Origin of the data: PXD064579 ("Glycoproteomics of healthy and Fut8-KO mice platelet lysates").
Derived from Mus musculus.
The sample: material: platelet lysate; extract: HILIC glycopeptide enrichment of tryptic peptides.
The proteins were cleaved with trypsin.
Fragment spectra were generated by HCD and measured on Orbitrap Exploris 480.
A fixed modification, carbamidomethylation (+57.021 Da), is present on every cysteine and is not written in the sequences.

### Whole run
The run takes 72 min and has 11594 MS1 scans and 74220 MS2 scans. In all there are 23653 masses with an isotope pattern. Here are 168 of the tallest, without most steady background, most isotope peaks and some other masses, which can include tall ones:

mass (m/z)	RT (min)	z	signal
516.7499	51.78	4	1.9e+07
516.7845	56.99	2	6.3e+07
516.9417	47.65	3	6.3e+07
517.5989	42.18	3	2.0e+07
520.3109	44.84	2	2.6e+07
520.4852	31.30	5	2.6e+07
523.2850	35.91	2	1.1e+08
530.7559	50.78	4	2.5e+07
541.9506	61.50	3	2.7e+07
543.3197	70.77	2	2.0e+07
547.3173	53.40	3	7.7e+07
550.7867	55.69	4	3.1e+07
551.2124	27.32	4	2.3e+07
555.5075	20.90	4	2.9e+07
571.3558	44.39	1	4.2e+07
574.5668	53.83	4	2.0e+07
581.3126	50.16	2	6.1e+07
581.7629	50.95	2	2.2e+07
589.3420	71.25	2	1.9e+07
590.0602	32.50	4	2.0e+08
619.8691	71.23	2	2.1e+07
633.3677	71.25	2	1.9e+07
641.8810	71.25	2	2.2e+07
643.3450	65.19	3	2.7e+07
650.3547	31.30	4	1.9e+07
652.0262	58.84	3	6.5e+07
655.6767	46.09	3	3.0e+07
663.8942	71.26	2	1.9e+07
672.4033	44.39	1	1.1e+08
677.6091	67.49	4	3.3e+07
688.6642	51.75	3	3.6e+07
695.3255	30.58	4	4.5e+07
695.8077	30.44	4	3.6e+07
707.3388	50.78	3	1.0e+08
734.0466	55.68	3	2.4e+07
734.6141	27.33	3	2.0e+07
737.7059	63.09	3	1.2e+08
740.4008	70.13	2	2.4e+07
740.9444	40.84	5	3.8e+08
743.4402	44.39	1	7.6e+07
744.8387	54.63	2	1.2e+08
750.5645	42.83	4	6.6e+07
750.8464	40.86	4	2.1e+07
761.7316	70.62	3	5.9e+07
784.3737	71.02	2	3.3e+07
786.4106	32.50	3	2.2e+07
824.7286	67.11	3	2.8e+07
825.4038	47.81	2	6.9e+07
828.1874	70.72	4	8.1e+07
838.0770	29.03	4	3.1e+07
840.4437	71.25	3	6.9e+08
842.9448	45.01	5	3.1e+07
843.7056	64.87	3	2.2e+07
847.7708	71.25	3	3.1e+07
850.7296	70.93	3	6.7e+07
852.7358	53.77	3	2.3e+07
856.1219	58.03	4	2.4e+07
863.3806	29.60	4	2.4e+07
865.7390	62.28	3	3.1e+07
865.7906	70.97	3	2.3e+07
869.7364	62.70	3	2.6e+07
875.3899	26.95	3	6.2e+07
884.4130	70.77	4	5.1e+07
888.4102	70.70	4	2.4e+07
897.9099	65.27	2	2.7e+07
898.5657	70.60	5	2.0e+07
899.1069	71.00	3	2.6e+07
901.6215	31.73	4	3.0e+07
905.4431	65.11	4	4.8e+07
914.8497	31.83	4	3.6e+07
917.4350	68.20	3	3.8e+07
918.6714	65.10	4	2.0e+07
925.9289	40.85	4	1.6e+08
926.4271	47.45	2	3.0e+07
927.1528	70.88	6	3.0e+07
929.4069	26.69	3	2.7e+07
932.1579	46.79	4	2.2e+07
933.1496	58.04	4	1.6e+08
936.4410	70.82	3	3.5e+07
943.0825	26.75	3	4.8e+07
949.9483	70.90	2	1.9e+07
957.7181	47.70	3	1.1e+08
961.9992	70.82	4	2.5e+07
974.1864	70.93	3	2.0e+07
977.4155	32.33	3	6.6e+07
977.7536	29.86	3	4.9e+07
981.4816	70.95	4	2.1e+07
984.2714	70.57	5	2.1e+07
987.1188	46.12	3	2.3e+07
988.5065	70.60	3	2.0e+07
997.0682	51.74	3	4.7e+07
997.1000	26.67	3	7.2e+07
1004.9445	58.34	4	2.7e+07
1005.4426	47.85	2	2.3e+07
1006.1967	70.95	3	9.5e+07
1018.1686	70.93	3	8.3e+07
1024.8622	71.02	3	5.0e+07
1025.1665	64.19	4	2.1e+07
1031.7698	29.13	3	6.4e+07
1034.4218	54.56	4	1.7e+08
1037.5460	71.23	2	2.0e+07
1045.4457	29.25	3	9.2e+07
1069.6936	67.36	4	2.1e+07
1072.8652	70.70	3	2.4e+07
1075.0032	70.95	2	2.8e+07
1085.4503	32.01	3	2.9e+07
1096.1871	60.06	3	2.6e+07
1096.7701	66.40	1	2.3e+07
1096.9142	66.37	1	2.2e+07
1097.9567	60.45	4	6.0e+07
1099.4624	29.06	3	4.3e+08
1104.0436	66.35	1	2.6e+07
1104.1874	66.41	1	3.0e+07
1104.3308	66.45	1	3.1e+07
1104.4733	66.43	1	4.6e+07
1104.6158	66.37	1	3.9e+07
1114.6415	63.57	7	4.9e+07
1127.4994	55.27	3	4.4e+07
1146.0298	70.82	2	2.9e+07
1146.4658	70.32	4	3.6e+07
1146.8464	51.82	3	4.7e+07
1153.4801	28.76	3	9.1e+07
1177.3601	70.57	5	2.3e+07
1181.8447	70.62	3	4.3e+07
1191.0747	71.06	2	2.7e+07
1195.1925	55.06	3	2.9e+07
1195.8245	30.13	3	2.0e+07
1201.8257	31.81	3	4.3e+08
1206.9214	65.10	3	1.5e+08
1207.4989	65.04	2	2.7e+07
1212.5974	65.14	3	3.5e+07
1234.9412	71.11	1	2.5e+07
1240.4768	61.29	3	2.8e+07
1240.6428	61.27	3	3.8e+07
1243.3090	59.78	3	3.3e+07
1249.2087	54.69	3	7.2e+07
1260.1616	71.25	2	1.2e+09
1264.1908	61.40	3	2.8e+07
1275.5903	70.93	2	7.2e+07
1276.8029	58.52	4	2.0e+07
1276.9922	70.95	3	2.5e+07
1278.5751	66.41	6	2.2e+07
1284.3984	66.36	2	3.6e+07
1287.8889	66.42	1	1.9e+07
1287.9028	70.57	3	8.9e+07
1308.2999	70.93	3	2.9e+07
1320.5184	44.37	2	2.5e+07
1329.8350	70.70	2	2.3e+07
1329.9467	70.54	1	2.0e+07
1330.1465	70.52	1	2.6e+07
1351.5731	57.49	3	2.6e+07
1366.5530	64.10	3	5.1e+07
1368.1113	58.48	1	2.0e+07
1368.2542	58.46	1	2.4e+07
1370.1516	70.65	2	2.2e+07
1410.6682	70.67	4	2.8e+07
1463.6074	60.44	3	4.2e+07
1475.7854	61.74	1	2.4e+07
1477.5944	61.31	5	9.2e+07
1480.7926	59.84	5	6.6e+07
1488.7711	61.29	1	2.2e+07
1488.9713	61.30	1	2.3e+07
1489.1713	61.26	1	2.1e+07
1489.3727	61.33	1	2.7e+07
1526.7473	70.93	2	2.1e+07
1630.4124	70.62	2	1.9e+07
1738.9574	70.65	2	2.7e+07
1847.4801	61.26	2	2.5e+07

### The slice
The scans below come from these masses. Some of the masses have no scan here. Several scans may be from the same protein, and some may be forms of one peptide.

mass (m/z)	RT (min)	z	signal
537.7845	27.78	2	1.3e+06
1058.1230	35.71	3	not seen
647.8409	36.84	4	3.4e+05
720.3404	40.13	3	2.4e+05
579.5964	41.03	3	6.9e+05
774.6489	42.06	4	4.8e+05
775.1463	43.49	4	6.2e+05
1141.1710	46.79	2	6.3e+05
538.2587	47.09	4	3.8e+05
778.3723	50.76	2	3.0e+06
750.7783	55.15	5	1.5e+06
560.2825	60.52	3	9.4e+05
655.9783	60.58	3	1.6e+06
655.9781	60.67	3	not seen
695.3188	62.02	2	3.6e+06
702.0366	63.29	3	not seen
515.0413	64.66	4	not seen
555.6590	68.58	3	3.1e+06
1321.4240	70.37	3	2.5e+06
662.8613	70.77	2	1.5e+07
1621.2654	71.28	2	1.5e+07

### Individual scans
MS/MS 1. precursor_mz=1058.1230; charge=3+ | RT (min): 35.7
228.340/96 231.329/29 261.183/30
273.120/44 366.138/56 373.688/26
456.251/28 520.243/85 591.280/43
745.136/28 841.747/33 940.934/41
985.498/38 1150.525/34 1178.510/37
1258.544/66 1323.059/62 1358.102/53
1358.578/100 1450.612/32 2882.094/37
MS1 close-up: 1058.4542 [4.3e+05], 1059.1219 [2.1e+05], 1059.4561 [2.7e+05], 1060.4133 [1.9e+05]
Interpretation: NSAGQAECSCQVTVDDAQTSENTKAPEM[Oxidation]K (0.60)
Source protein: Myosin light chain kinase, smooth muscle (Mylk, Q6PDN3), if the peptide is right
Annotated peaks:
y4	520.243
y24 2+	1358.102
b3	273.120
y5	591.280
y17 2+	940.934
y10	1150.525
y26 2+	1450.612

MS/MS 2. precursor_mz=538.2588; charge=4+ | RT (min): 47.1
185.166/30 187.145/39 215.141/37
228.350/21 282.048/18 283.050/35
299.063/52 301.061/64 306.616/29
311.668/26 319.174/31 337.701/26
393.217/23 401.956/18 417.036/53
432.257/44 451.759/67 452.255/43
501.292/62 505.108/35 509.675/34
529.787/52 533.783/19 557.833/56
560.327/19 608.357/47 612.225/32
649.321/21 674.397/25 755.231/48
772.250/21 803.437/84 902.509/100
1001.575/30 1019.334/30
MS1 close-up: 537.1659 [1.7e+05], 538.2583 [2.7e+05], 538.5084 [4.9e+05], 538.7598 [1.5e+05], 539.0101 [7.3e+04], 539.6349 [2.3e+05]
Interpretation: QEHCGCYTLVVENKLGSR (0.99)
Source protein: Myosin light chain kinase, smooth muscle (Mylk, Q6PDN3)
Annotated peaks:
y8	902.509
y7	803.437
y8 2+	451.759
y9 2+	501.292
y10 2+	557.833
b6-NH3	755.231
y11 2+	608.357
y4	432.257
int(TL-CO)	187.145
int(TL)	215.141
b8-H2O 2+	509.675
b5	612.225
y3	319.174
b8-NH3	1019.334
y9	1001.575
b5 2+	306.616
y6 2+	337.701
y6	674.397
y7-H2O 2+	393.217
b6	772.250

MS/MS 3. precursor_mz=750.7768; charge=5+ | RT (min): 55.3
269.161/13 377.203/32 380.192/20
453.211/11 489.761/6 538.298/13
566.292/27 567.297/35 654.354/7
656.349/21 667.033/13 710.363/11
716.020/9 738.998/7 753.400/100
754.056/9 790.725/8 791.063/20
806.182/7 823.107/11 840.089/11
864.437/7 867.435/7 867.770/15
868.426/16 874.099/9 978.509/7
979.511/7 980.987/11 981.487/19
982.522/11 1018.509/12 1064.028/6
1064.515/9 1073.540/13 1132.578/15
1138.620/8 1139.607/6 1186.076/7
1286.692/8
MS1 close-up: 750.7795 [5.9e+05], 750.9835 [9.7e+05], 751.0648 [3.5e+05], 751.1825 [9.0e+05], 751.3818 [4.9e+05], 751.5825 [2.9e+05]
Interpretation: LSDHLPLGPQQFHPHQQPSPQFTPGPQPPQQQR (0.90)
Source protein: GRB2-related adaptor protein 2 (Grap2, O89100)
Annotated peaks:
y6	753.400
y6 2+	377.203
b5	566.292
y5	656.349
b21 3+ 13C	791.063
int(PGPQ)	380.192
b17 2+ 13C	981.487
y10	1132.578
a5	538.298
y9-NH3	1018.509
b17 2+	980.987
b4	453.211
b29 3+	1064.515
b21 3+	790.725
y7-NH3	864.437
y8 13C	979.511
y8	978.509
y8 2+	489.761
b19-H2O 2+	1064.028

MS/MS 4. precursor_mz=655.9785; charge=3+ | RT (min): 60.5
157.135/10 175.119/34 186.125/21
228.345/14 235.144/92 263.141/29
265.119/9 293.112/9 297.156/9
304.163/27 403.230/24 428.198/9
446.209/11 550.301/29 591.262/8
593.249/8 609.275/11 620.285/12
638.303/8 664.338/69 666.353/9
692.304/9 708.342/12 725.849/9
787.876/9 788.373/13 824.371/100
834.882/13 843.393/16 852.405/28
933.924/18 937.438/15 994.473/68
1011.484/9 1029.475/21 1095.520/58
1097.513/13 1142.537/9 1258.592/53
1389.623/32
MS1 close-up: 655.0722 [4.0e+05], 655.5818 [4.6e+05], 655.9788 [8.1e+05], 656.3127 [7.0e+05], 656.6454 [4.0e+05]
Interpretation: VYEGKMYTGLCNFVER (0.99)
Source protein: Metalloproteinase inhibitor 3 (Timp3, P39876)
Annotated peaks:
y6	824.371
a2	235.144
y5	664.338
y8	994.473
y9	1095.520
y10	1258.592
y1	175.119
y11	1389.623
y4	550.301
b2	263.141
y14 2+	852.405
y2	304.163
y3	403.230
int(GK)	186.125
b9	1029.475
y15 2+	933.924
y14-H2O 2+	843.393
y7	937.438
y13 2+ 13C	788.373
b6	708.342
int(EGKM)	446.209
y13 2+	787.876
int(YT)	265.119
b10	1142.537
int(YE)	293.112

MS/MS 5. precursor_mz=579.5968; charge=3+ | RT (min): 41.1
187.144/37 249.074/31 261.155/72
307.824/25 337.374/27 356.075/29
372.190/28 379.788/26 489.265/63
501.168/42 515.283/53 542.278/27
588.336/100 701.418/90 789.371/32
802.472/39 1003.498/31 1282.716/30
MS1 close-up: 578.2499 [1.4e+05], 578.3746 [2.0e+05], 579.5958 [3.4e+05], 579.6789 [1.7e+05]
Compared with scan 2, this peptide measures about 413.24 Da lighter. Shifted by that mass: that scan's y6 to 261.155 (y2 here), y8 to 489.265 (y4 here), y9 to 588.336 (y5 here).
Interpretation: QEHCGCYTLVVENK (0.90)
Source protein: Myosin light chain kinase, smooth muscle (Mylk, Q6PDN3)
Annotated peaks:
y5	588.336
y6	701.418
y2	261.155
y4	489.265
y7	802.472
y3-H2O	372.190

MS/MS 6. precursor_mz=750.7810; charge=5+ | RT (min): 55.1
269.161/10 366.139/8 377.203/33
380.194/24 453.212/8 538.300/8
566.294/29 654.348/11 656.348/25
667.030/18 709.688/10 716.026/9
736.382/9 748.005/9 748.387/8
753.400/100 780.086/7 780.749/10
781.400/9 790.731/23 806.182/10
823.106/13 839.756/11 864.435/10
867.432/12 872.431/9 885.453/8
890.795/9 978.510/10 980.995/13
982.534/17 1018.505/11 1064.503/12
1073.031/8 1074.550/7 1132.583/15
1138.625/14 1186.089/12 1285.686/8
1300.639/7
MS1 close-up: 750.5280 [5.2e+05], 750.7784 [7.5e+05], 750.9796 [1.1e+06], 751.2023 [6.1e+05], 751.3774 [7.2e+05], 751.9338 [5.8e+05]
The same precursor as scan 3 and at about the same time. Recurring here: scan 3's b5, b17 2+, b21 3+, y5, y6, y6 2+, y8 and y10.
Interpretation: LSDHLPLGPQQFHPHQQPSPQFTPGPQPPQQQR (0.90)
Source protein: GRB2-related adaptor protein 2 (Grap2, O89100)
Annotated peaks:
y6	753.400
y6 2+	377.203
b5	566.294
y5	656.348
int(PGPQ)	380.194
b21 3+	790.731
y10	1132.583
b17 2+	980.995
b22 3+	839.756
y9-NH3	1018.505
y8	978.510
y7-NH3	864.435
y6-NH3	736.382
b19 2+	1073.031
a5	538.300
b4	453.212
b23-H2O 2+	1300.639

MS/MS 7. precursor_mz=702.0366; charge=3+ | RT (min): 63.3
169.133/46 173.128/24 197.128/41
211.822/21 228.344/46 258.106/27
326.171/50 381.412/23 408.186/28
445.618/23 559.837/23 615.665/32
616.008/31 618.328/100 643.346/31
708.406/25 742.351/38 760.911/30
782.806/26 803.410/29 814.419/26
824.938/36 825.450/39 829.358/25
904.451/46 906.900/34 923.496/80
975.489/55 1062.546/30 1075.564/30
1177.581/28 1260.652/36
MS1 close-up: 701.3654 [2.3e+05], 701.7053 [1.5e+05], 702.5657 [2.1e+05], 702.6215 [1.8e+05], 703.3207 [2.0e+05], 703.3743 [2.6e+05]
Interpretation: AGEPVELFGKVAGTQPITCK via the M+2 peak (0.90)
Source protein: Myosin light chain kinase, smooth muscle (Mylk, Q6PDN3)
Annotated peaks:
y5	618.328
y9	975.489
int(EPV)	326.171
y8	904.451
y15 2+	824.938
y17 3+	615.665
int(PVELFG)	643.346
y3	408.186
b3	258.106

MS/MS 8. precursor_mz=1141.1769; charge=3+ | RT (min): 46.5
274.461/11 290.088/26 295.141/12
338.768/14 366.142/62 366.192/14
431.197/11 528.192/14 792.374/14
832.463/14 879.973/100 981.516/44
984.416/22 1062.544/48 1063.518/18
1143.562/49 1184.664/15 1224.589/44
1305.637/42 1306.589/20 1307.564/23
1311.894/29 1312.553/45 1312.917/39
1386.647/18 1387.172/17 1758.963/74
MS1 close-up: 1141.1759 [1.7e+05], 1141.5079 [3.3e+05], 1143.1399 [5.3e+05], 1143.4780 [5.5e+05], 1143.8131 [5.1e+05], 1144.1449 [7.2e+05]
Interpretation: no reliable match

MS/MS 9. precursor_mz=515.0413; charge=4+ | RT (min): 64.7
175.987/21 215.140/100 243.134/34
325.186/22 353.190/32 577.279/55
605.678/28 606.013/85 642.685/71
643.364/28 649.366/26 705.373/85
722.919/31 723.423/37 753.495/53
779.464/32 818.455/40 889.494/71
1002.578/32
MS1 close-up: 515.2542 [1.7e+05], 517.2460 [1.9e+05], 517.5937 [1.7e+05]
Interpretation: LEGAEINKSLLALKECIR (0.90)
Source protein: Kinesin-like protein KIF2A (Kif2a, P28740) (or a close relative)
Annotated peaks:
a2	215.140
y5	705.373
y7	889.494
y4	577.279
y6	818.455
y12 2+ 13C	723.423
b2	243.134
y8	1002.578
y5 2+	353.190
y13 2+	779.464
y12 2+	722.919
y16 3+	605.678

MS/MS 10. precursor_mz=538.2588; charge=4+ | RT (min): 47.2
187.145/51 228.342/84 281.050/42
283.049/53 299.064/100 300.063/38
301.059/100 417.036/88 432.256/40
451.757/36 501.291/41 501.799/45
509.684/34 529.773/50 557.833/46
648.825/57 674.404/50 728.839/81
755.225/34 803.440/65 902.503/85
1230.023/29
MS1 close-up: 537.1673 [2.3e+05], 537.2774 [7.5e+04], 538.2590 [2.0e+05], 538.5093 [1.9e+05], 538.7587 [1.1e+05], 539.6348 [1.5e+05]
The same precursor as scan 2 and at about the same time. Shared peaks include scan 2's y4, y6, y7, y8, y8 2+, y9 2+ and y10 2+.
Interpretation: QEHCGCYTLVVENKLGSR (0.90)
Source protein: Myosin light chain kinase, smooth muscle (Mylk, Q6PDN3)
Annotated peaks:
y8	902.503
y7	803.440
y6	674.404
y10 2+	557.833
y9 2+	501.291
y4	432.256
y8 2+	451.757
b8-H2O 2+	509.684
b6-NH3	755.225

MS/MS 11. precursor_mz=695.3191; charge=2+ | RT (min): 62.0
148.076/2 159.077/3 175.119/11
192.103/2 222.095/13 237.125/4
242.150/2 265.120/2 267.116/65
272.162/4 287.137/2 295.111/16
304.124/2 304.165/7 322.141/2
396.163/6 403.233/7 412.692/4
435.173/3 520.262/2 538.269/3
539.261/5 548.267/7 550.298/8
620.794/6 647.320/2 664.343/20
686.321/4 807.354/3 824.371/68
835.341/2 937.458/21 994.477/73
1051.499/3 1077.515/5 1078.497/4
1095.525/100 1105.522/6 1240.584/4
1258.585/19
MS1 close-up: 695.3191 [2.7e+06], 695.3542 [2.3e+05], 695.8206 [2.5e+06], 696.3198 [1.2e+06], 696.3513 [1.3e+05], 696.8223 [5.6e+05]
Compared with scan 4, the neutral mass is about 576.29 Da lighter. Shared peaks include scan 4's y3, y4, y5, y6, y7, y8, y9 and y10.
Interpretation: MYTGLCNFVER (0.99)
Source protein: Metalloproteinase inhibitor 3 (Timp3, P39876)
Annotated peaks:
y9	1095.525
y8	994.477
y6	824.371
a2	267.116
y7	937.458
y5	664.343
y10	1258.585
b2	295.111
y1	175.119
y4	550.298
y2	304.165
y9 2+	548.267
y3	403.233
y10-H2O 2+	620.794
b3	396.163
y9-H2O 2+	539.261
y9-H2O	1077.515
y6 2+	412.692
int(YT-CO)	237.125
int(TGL)	272.162
y10-H2O	1240.584
precursor-H2O 2+	686.321
y9-NH3	1078.497
int(TG)	159.077
y6-NH3	807.354
b4-H2O	435.173
int(YT)	265.120
y5-NH3	647.320
y2-NH3	287.137
int(YTG)	322.141

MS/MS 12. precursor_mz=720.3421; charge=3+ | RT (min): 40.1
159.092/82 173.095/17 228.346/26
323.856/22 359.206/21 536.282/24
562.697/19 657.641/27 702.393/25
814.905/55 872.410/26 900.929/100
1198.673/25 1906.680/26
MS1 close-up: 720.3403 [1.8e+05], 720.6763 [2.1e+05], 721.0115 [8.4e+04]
Interpretation: ATWGDGGDNSPSNVVSKQPSR (0.90)
Source protein: Synaptosomal-associated protein 23 (Snap23, O09044)
Annotated peaks:
b18 2+	900.929
Imm-W	159.092
y16 2+	814.905
y17 2+	872.410
y6	702.393
y11	1198.673
y3	359.206
b2	173.095

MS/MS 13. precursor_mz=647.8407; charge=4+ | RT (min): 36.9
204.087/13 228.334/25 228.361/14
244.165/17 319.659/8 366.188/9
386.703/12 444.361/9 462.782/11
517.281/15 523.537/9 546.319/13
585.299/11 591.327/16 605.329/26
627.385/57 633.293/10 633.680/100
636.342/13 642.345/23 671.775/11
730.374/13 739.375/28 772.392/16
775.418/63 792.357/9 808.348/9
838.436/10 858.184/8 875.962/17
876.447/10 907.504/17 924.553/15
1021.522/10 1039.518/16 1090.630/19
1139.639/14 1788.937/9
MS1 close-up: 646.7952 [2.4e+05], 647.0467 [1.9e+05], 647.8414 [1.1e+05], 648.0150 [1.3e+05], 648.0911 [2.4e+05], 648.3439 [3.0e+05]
Interpretation: KTGSPGGPGVGGSPGGGAAGASPSLPPSAKK (0.90)
Source protein: Cytoplasmic dynein 1 light intermediate chain 1 (Dync1li1, Q8R1Q8)
Annotated peaks:
y18 2+	775.418
y6	627.385
b9	739.375
y21 2+	875.962
b13	1039.518
y9	924.553
y18 3+	517.281
y12	1139.639
y23 3+	636.342
b7	585.299
y9 2+	462.782
b10	838.436
b13-H2O	1021.522

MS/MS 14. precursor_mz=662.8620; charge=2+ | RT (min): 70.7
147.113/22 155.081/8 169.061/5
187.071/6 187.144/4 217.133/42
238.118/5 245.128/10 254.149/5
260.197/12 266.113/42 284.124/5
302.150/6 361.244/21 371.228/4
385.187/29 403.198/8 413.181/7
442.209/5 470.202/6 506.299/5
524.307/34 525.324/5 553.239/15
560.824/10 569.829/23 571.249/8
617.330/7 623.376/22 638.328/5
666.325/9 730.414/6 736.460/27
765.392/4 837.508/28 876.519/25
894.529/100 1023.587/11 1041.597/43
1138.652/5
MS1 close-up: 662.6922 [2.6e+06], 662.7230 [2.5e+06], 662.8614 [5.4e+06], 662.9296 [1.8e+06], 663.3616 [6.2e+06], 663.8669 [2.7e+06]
Interpretation: EGPFGTLVYTIK (0.99)
Source protein: Metalloproteinase inhibitor 3 (Timp3, P39876)
Annotated peaks:
y8	894.529
y9	1041.597
b3-H2O	266.113
int(PF-CO)	217.133
y4	524.307
y7	837.508
y6	736.460
y8-H2O	876.519
y10 2+	569.829
y5	623.376
y1	147.113
y3	361.244
y2	260.197
y9-H2O	1023.587
y10-H2O 2+	560.824
int(PF)	245.128
int(GP)	155.081
b6-H2O	571.249
int(PFGT)	403.198
b4-H2O	413.181
b5-H2O	470.202
int(GPF)	302.150
b2	187.071
y10	1138.652
b3	284.124
b2-H2O	169.061
y4-H2O	506.299
int(GTLV)	371.228

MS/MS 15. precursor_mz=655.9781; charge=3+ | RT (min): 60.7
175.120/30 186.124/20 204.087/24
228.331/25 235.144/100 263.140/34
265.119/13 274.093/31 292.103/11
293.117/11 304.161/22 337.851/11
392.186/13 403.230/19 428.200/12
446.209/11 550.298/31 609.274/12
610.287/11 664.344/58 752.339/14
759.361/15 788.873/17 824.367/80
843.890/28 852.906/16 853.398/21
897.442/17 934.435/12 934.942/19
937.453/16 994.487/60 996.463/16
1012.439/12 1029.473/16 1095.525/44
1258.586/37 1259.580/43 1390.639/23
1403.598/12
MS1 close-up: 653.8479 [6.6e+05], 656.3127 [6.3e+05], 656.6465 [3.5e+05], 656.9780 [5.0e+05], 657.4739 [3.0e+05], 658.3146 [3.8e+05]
Same precursor as scan 4 and at about the same time. The peaks in common include that scan's y3, y4, y5, y6, y7, y8, y9 and y10.
Interpretation: VYEGKMYTGLCNFVER (0.99)
Source protein: Metalloproteinase inhibitor 3 (Timp3, P39876)
Annotated peaks:
a2	235.144
y6	824.367
y8	994.487
y5	664.344
y9	1095.525
y10 13C	1259.580
y10	1258.586
b2	263.140
y4	550.298
y1	175.120
y14-NH3 2+	843.890
y2	304.161
b7-H2O	853.398
int(GK)	186.124
y3	403.230
y7	937.453
b9	1029.473
y12 2+	759.361
int(YT)	265.119
b3	392.186
b9-NH3	1012.439
int(EGKM)	446.209

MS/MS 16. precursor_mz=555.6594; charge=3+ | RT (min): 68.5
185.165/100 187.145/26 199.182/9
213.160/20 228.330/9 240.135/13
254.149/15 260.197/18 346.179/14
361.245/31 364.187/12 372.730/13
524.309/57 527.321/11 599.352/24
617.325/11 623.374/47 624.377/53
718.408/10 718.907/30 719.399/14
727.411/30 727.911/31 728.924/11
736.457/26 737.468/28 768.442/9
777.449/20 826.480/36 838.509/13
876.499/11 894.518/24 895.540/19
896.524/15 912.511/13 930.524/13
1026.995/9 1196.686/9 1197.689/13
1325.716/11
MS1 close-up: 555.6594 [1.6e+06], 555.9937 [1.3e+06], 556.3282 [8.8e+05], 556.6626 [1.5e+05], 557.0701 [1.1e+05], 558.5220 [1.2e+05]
Against scan 14, the neutral mass is about 340.25 Da heavier. Shared peaks include scan 14's y2, y3, y4, y5, y6 and y8. Moved by the same mass: scan 14's b2 to 527.321 (b5 here), b3 to 624.377 (b6 here).
Interpretation: LVKEGPFGTLVYTIK (0.99)
Source protein: Metalloproteinase inhibitor 3 (Timp3, P39876)
Annotated peaks:
a2	185.165
y4	524.309
b6	624.377
y5	623.374
y3	361.245
y6	736.457
y8	894.518
b2	213.160
y2	260.197
y4-NH3 2+	254.149
int(VYT-H2O)	346.179
int(VYT)	364.187
b5	527.321
y13-NH3 2+	718.408

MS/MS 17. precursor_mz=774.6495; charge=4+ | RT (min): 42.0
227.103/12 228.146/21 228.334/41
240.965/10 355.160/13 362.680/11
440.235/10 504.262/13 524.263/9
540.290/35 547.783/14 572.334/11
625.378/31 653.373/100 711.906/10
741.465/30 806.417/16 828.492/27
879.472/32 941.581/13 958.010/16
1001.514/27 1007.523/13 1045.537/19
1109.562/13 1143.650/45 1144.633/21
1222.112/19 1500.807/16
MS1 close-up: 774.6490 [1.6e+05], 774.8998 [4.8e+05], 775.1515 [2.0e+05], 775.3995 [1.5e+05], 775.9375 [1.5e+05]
Interpretation: ARPSQLPEQSSSAQQNGSVSDISPVQAAKK (0.90)
Source protein: Kinesin-like protein KIF2A (Kif2a, P28740)
Annotated peaks:
b6	653.373
y11	1143.650
b5	540.290
b8	879.472
a6	625.378
y7	741.465
y8	828.492
y20 2+	1001.514
b2	228.146
y24 2+	1222.112
y16-NH3 2+	806.417
y19 2+	958.010
y15	1500.807
b10 2+	547.783
b9 2+	504.262
y9	941.581
int(PEQ)	355.160
b9	1007.523
int(PE)	227.103
b8 2+	440.235

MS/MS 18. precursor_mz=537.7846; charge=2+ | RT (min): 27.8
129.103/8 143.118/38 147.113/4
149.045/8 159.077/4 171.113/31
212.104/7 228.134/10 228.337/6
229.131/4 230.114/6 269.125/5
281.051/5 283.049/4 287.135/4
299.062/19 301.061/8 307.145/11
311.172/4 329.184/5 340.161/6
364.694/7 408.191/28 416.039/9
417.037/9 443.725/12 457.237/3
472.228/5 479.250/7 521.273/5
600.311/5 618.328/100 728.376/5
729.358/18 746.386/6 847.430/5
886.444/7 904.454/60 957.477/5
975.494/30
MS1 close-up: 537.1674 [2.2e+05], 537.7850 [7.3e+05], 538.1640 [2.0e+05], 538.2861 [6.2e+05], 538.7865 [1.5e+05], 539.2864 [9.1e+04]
Interpretation: VAGTQPITCK (0.99)
Source protein: Myosin light chain kinase, smooth muscle (Mylk, Q6PDN3)
Annotated peaks:
y5	618.328
y8	904.454
a2	143.118
b2	171.113
y9	975.494
y3	408.191
y6-NH3	729.358
y8-H2O 2+	443.725
y2	307.145
b3	228.134
y1-H2O	129.103
int(TQ-H2O)	212.104
y6-H2O 2+	364.694
y9-H2O 2+	479.250
y8-H2O	886.444
int(TQ)	230.114
y6	746.386
y5-H2O	600.311
y4	521.273
y7	847.430
y6-H2O	728.376
int(GTQ-H2O)	269.125
b4	329.184
y9-H2O	957.477
b4-H2O	311.172
int(GTQ)	287.135
y1	147.113
int(GT)	159.077
b5	457.237

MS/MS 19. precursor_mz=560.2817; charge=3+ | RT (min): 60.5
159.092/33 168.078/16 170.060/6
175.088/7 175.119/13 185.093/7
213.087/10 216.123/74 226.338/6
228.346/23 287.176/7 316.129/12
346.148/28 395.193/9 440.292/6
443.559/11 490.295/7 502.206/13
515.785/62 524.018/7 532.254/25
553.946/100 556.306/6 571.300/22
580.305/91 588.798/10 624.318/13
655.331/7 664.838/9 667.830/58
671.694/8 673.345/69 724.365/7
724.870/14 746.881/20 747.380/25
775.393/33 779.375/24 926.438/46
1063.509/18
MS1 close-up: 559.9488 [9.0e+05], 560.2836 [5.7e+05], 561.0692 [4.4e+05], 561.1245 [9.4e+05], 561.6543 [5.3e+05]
Interpretation: QGFWESQLELRER via the M+1 peak (0.98)
Source protein: Thromboxane-A synthase (Tbxas1, P36423)
Annotated peaks:
precursor-H2O 3+	553.946
y9 2+	580.305
y10 2+	673.345
y8 2+	515.785
y12 2+	775.393
Imm-W	159.092
y11 2+ 13C	747.380
y9-H2O 2+	571.300
y11 2+	746.881
b2-H2O	168.078
b4-NH3	502.206
y1	175.119
b3-NH3	316.129
y10-NH3 2+	664.838
y4 2+	287.176

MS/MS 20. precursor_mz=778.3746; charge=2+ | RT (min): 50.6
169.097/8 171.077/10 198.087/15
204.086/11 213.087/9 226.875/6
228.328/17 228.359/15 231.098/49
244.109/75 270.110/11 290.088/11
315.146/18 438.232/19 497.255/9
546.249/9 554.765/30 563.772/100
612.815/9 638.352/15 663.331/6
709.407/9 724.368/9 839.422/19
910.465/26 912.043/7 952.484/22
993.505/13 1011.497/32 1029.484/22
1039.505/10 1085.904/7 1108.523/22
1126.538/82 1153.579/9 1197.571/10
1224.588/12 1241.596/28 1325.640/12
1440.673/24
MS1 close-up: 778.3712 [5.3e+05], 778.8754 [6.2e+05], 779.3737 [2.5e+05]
Interpretation: GWAPPDKSISNATDP (0.99)
Source protein: Metalloproteinase inhibitor 3 (Timp3, P39876)
Annotated peaks:
y11-H2O 2+	563.772
y11-H2O	1126.538
b2	244.109
y2	231.098
y12	1241.596
b14	1440.673
y10-H2O	1029.484
b9	952.484
int(PPDK)	438.232
b3	315.146
int(PPDKSI)	638.352
b12	1224.588
b13	1325.640
b10	1039.505
b11	1153.579
y2-H2O	213.087
b12 2+	612.815
int(AP)	169.097
b13 2+	663.331

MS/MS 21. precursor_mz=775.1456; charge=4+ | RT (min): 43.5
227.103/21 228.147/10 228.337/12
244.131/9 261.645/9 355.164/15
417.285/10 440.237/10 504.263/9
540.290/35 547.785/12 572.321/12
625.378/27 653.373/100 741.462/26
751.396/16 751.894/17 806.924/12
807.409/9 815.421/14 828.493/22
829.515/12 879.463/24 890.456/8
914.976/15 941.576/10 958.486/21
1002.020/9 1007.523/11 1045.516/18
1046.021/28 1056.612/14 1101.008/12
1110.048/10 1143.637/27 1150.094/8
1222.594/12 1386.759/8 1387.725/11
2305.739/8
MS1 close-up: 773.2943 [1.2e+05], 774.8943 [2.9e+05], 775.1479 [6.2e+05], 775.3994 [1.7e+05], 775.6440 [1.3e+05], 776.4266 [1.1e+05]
Interpretation: ARPSQLPEQSSSAQQN[Deamidated]GSVSDISPVQAAKK via the M+1 peak (0.90)
Source protein: Kinesin-like protein KIF2A (Kif2a, P28740)
Annotated peaks:
b6	653.373
b5	540.290
y21 2+ 13C	1046.021
y11	1143.637
a6	625.378
y7	741.462
b8	879.463
y8	828.493
int(PE)	227.103
y19 2+	958.486
y21 2+	1045.516
y15 2+ 13C	751.894
y15 2+	751.396
y18 2+	914.976
y10	1056.612
y16 2+	815.421
b10 2+	547.785
y16-NH3 2+	806.924
y11 2+	572.321
y24 2+	1222.594
b9	1007.523
b8 2+	440.237
y9	941.576
y4	417.285
b2	228.147
b5-H2O 2+	261.645
b9 2+	504.263
y20 2+	1002.020
int(GSV)	244.131
y14	1386.759

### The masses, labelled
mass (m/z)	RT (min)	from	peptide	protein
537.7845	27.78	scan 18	VAGTQPITCK	Mylk
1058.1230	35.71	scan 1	NSAGQAECSCQVTVDDAQTSENTKAPEM[Oxidation]K (uncertain)	Mylk, if the peptide is right
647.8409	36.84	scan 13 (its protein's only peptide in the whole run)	KTGSPGGPGVGGSPGGGAAGASPSLPPSAKK	Dync1li1 (rests on one peptide)
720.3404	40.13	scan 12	ATWGDGGDNSPSNVVSKQPSR	Snap23
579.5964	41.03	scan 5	QEHCGCYTLVVENK	Mylk
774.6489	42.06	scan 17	ARPSQLPEQSSSAQQNGSVSDISPVQAAKK	Kif2a
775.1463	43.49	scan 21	ARPSQLPEQSSSAQQN[Deamidated]GSVSDISPVQAAKK via the M+1 peak	Kif2a
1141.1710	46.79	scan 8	unknown	-
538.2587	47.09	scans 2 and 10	QEHCGCYTLVVENKLGSR	Mylk
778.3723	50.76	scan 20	GWAPPDKSISNATDP	Timp3
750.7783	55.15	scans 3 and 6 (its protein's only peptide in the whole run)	LSDHLPLGPQQFHPHQQPSPQFTPGPQPPQQQR	Grap2 (rests on one peptide)
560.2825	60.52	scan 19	QGFWESQLELRER via the M+1 peak	Tbxas1
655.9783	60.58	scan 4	VYEGKMYTGLCNFVER	Timp3
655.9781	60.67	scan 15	VYEGKMYTGLCNFVER	Timp3
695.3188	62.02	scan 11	MYTGLCNFVER	Timp3
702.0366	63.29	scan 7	AGEPVELFGKVAGTQPITCK via the M+2 peak	Mylk
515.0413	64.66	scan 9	LEGAEINKSLLALKECIR	Kif2a (or a close relative)
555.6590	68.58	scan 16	LVKEGPFGTLVYTIK	Timp3
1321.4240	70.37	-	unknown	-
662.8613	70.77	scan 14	EGPFGTLVYTIK	Timp3
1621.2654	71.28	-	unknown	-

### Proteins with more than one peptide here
- Scans 2, 5, 7, 10 and 18: 4 peptides of Myosin light chain kinase, smooth muscle (Mylk, Q6PDN3). These scans cover residues 1273-1292 and 1324-1341 of its 1941 residues. Scan 1 may belong here too.
- Scans 4, 11, 14, 15, 16 and 20: 5 peptides of Metalloproteinase inhibitor 3 (Timp3, P39876). These scans cover residues 51-65, 108-123 and 197-211 of its 211 residues.
- Scans 9, 17 and 21: 2 peptides of Kinesin-like protein KIF2A (Kif2a, P28740). These scans cover residues 117-146 and 475-492 of its 705 residues. 1 of the peptides could also come from a close relative.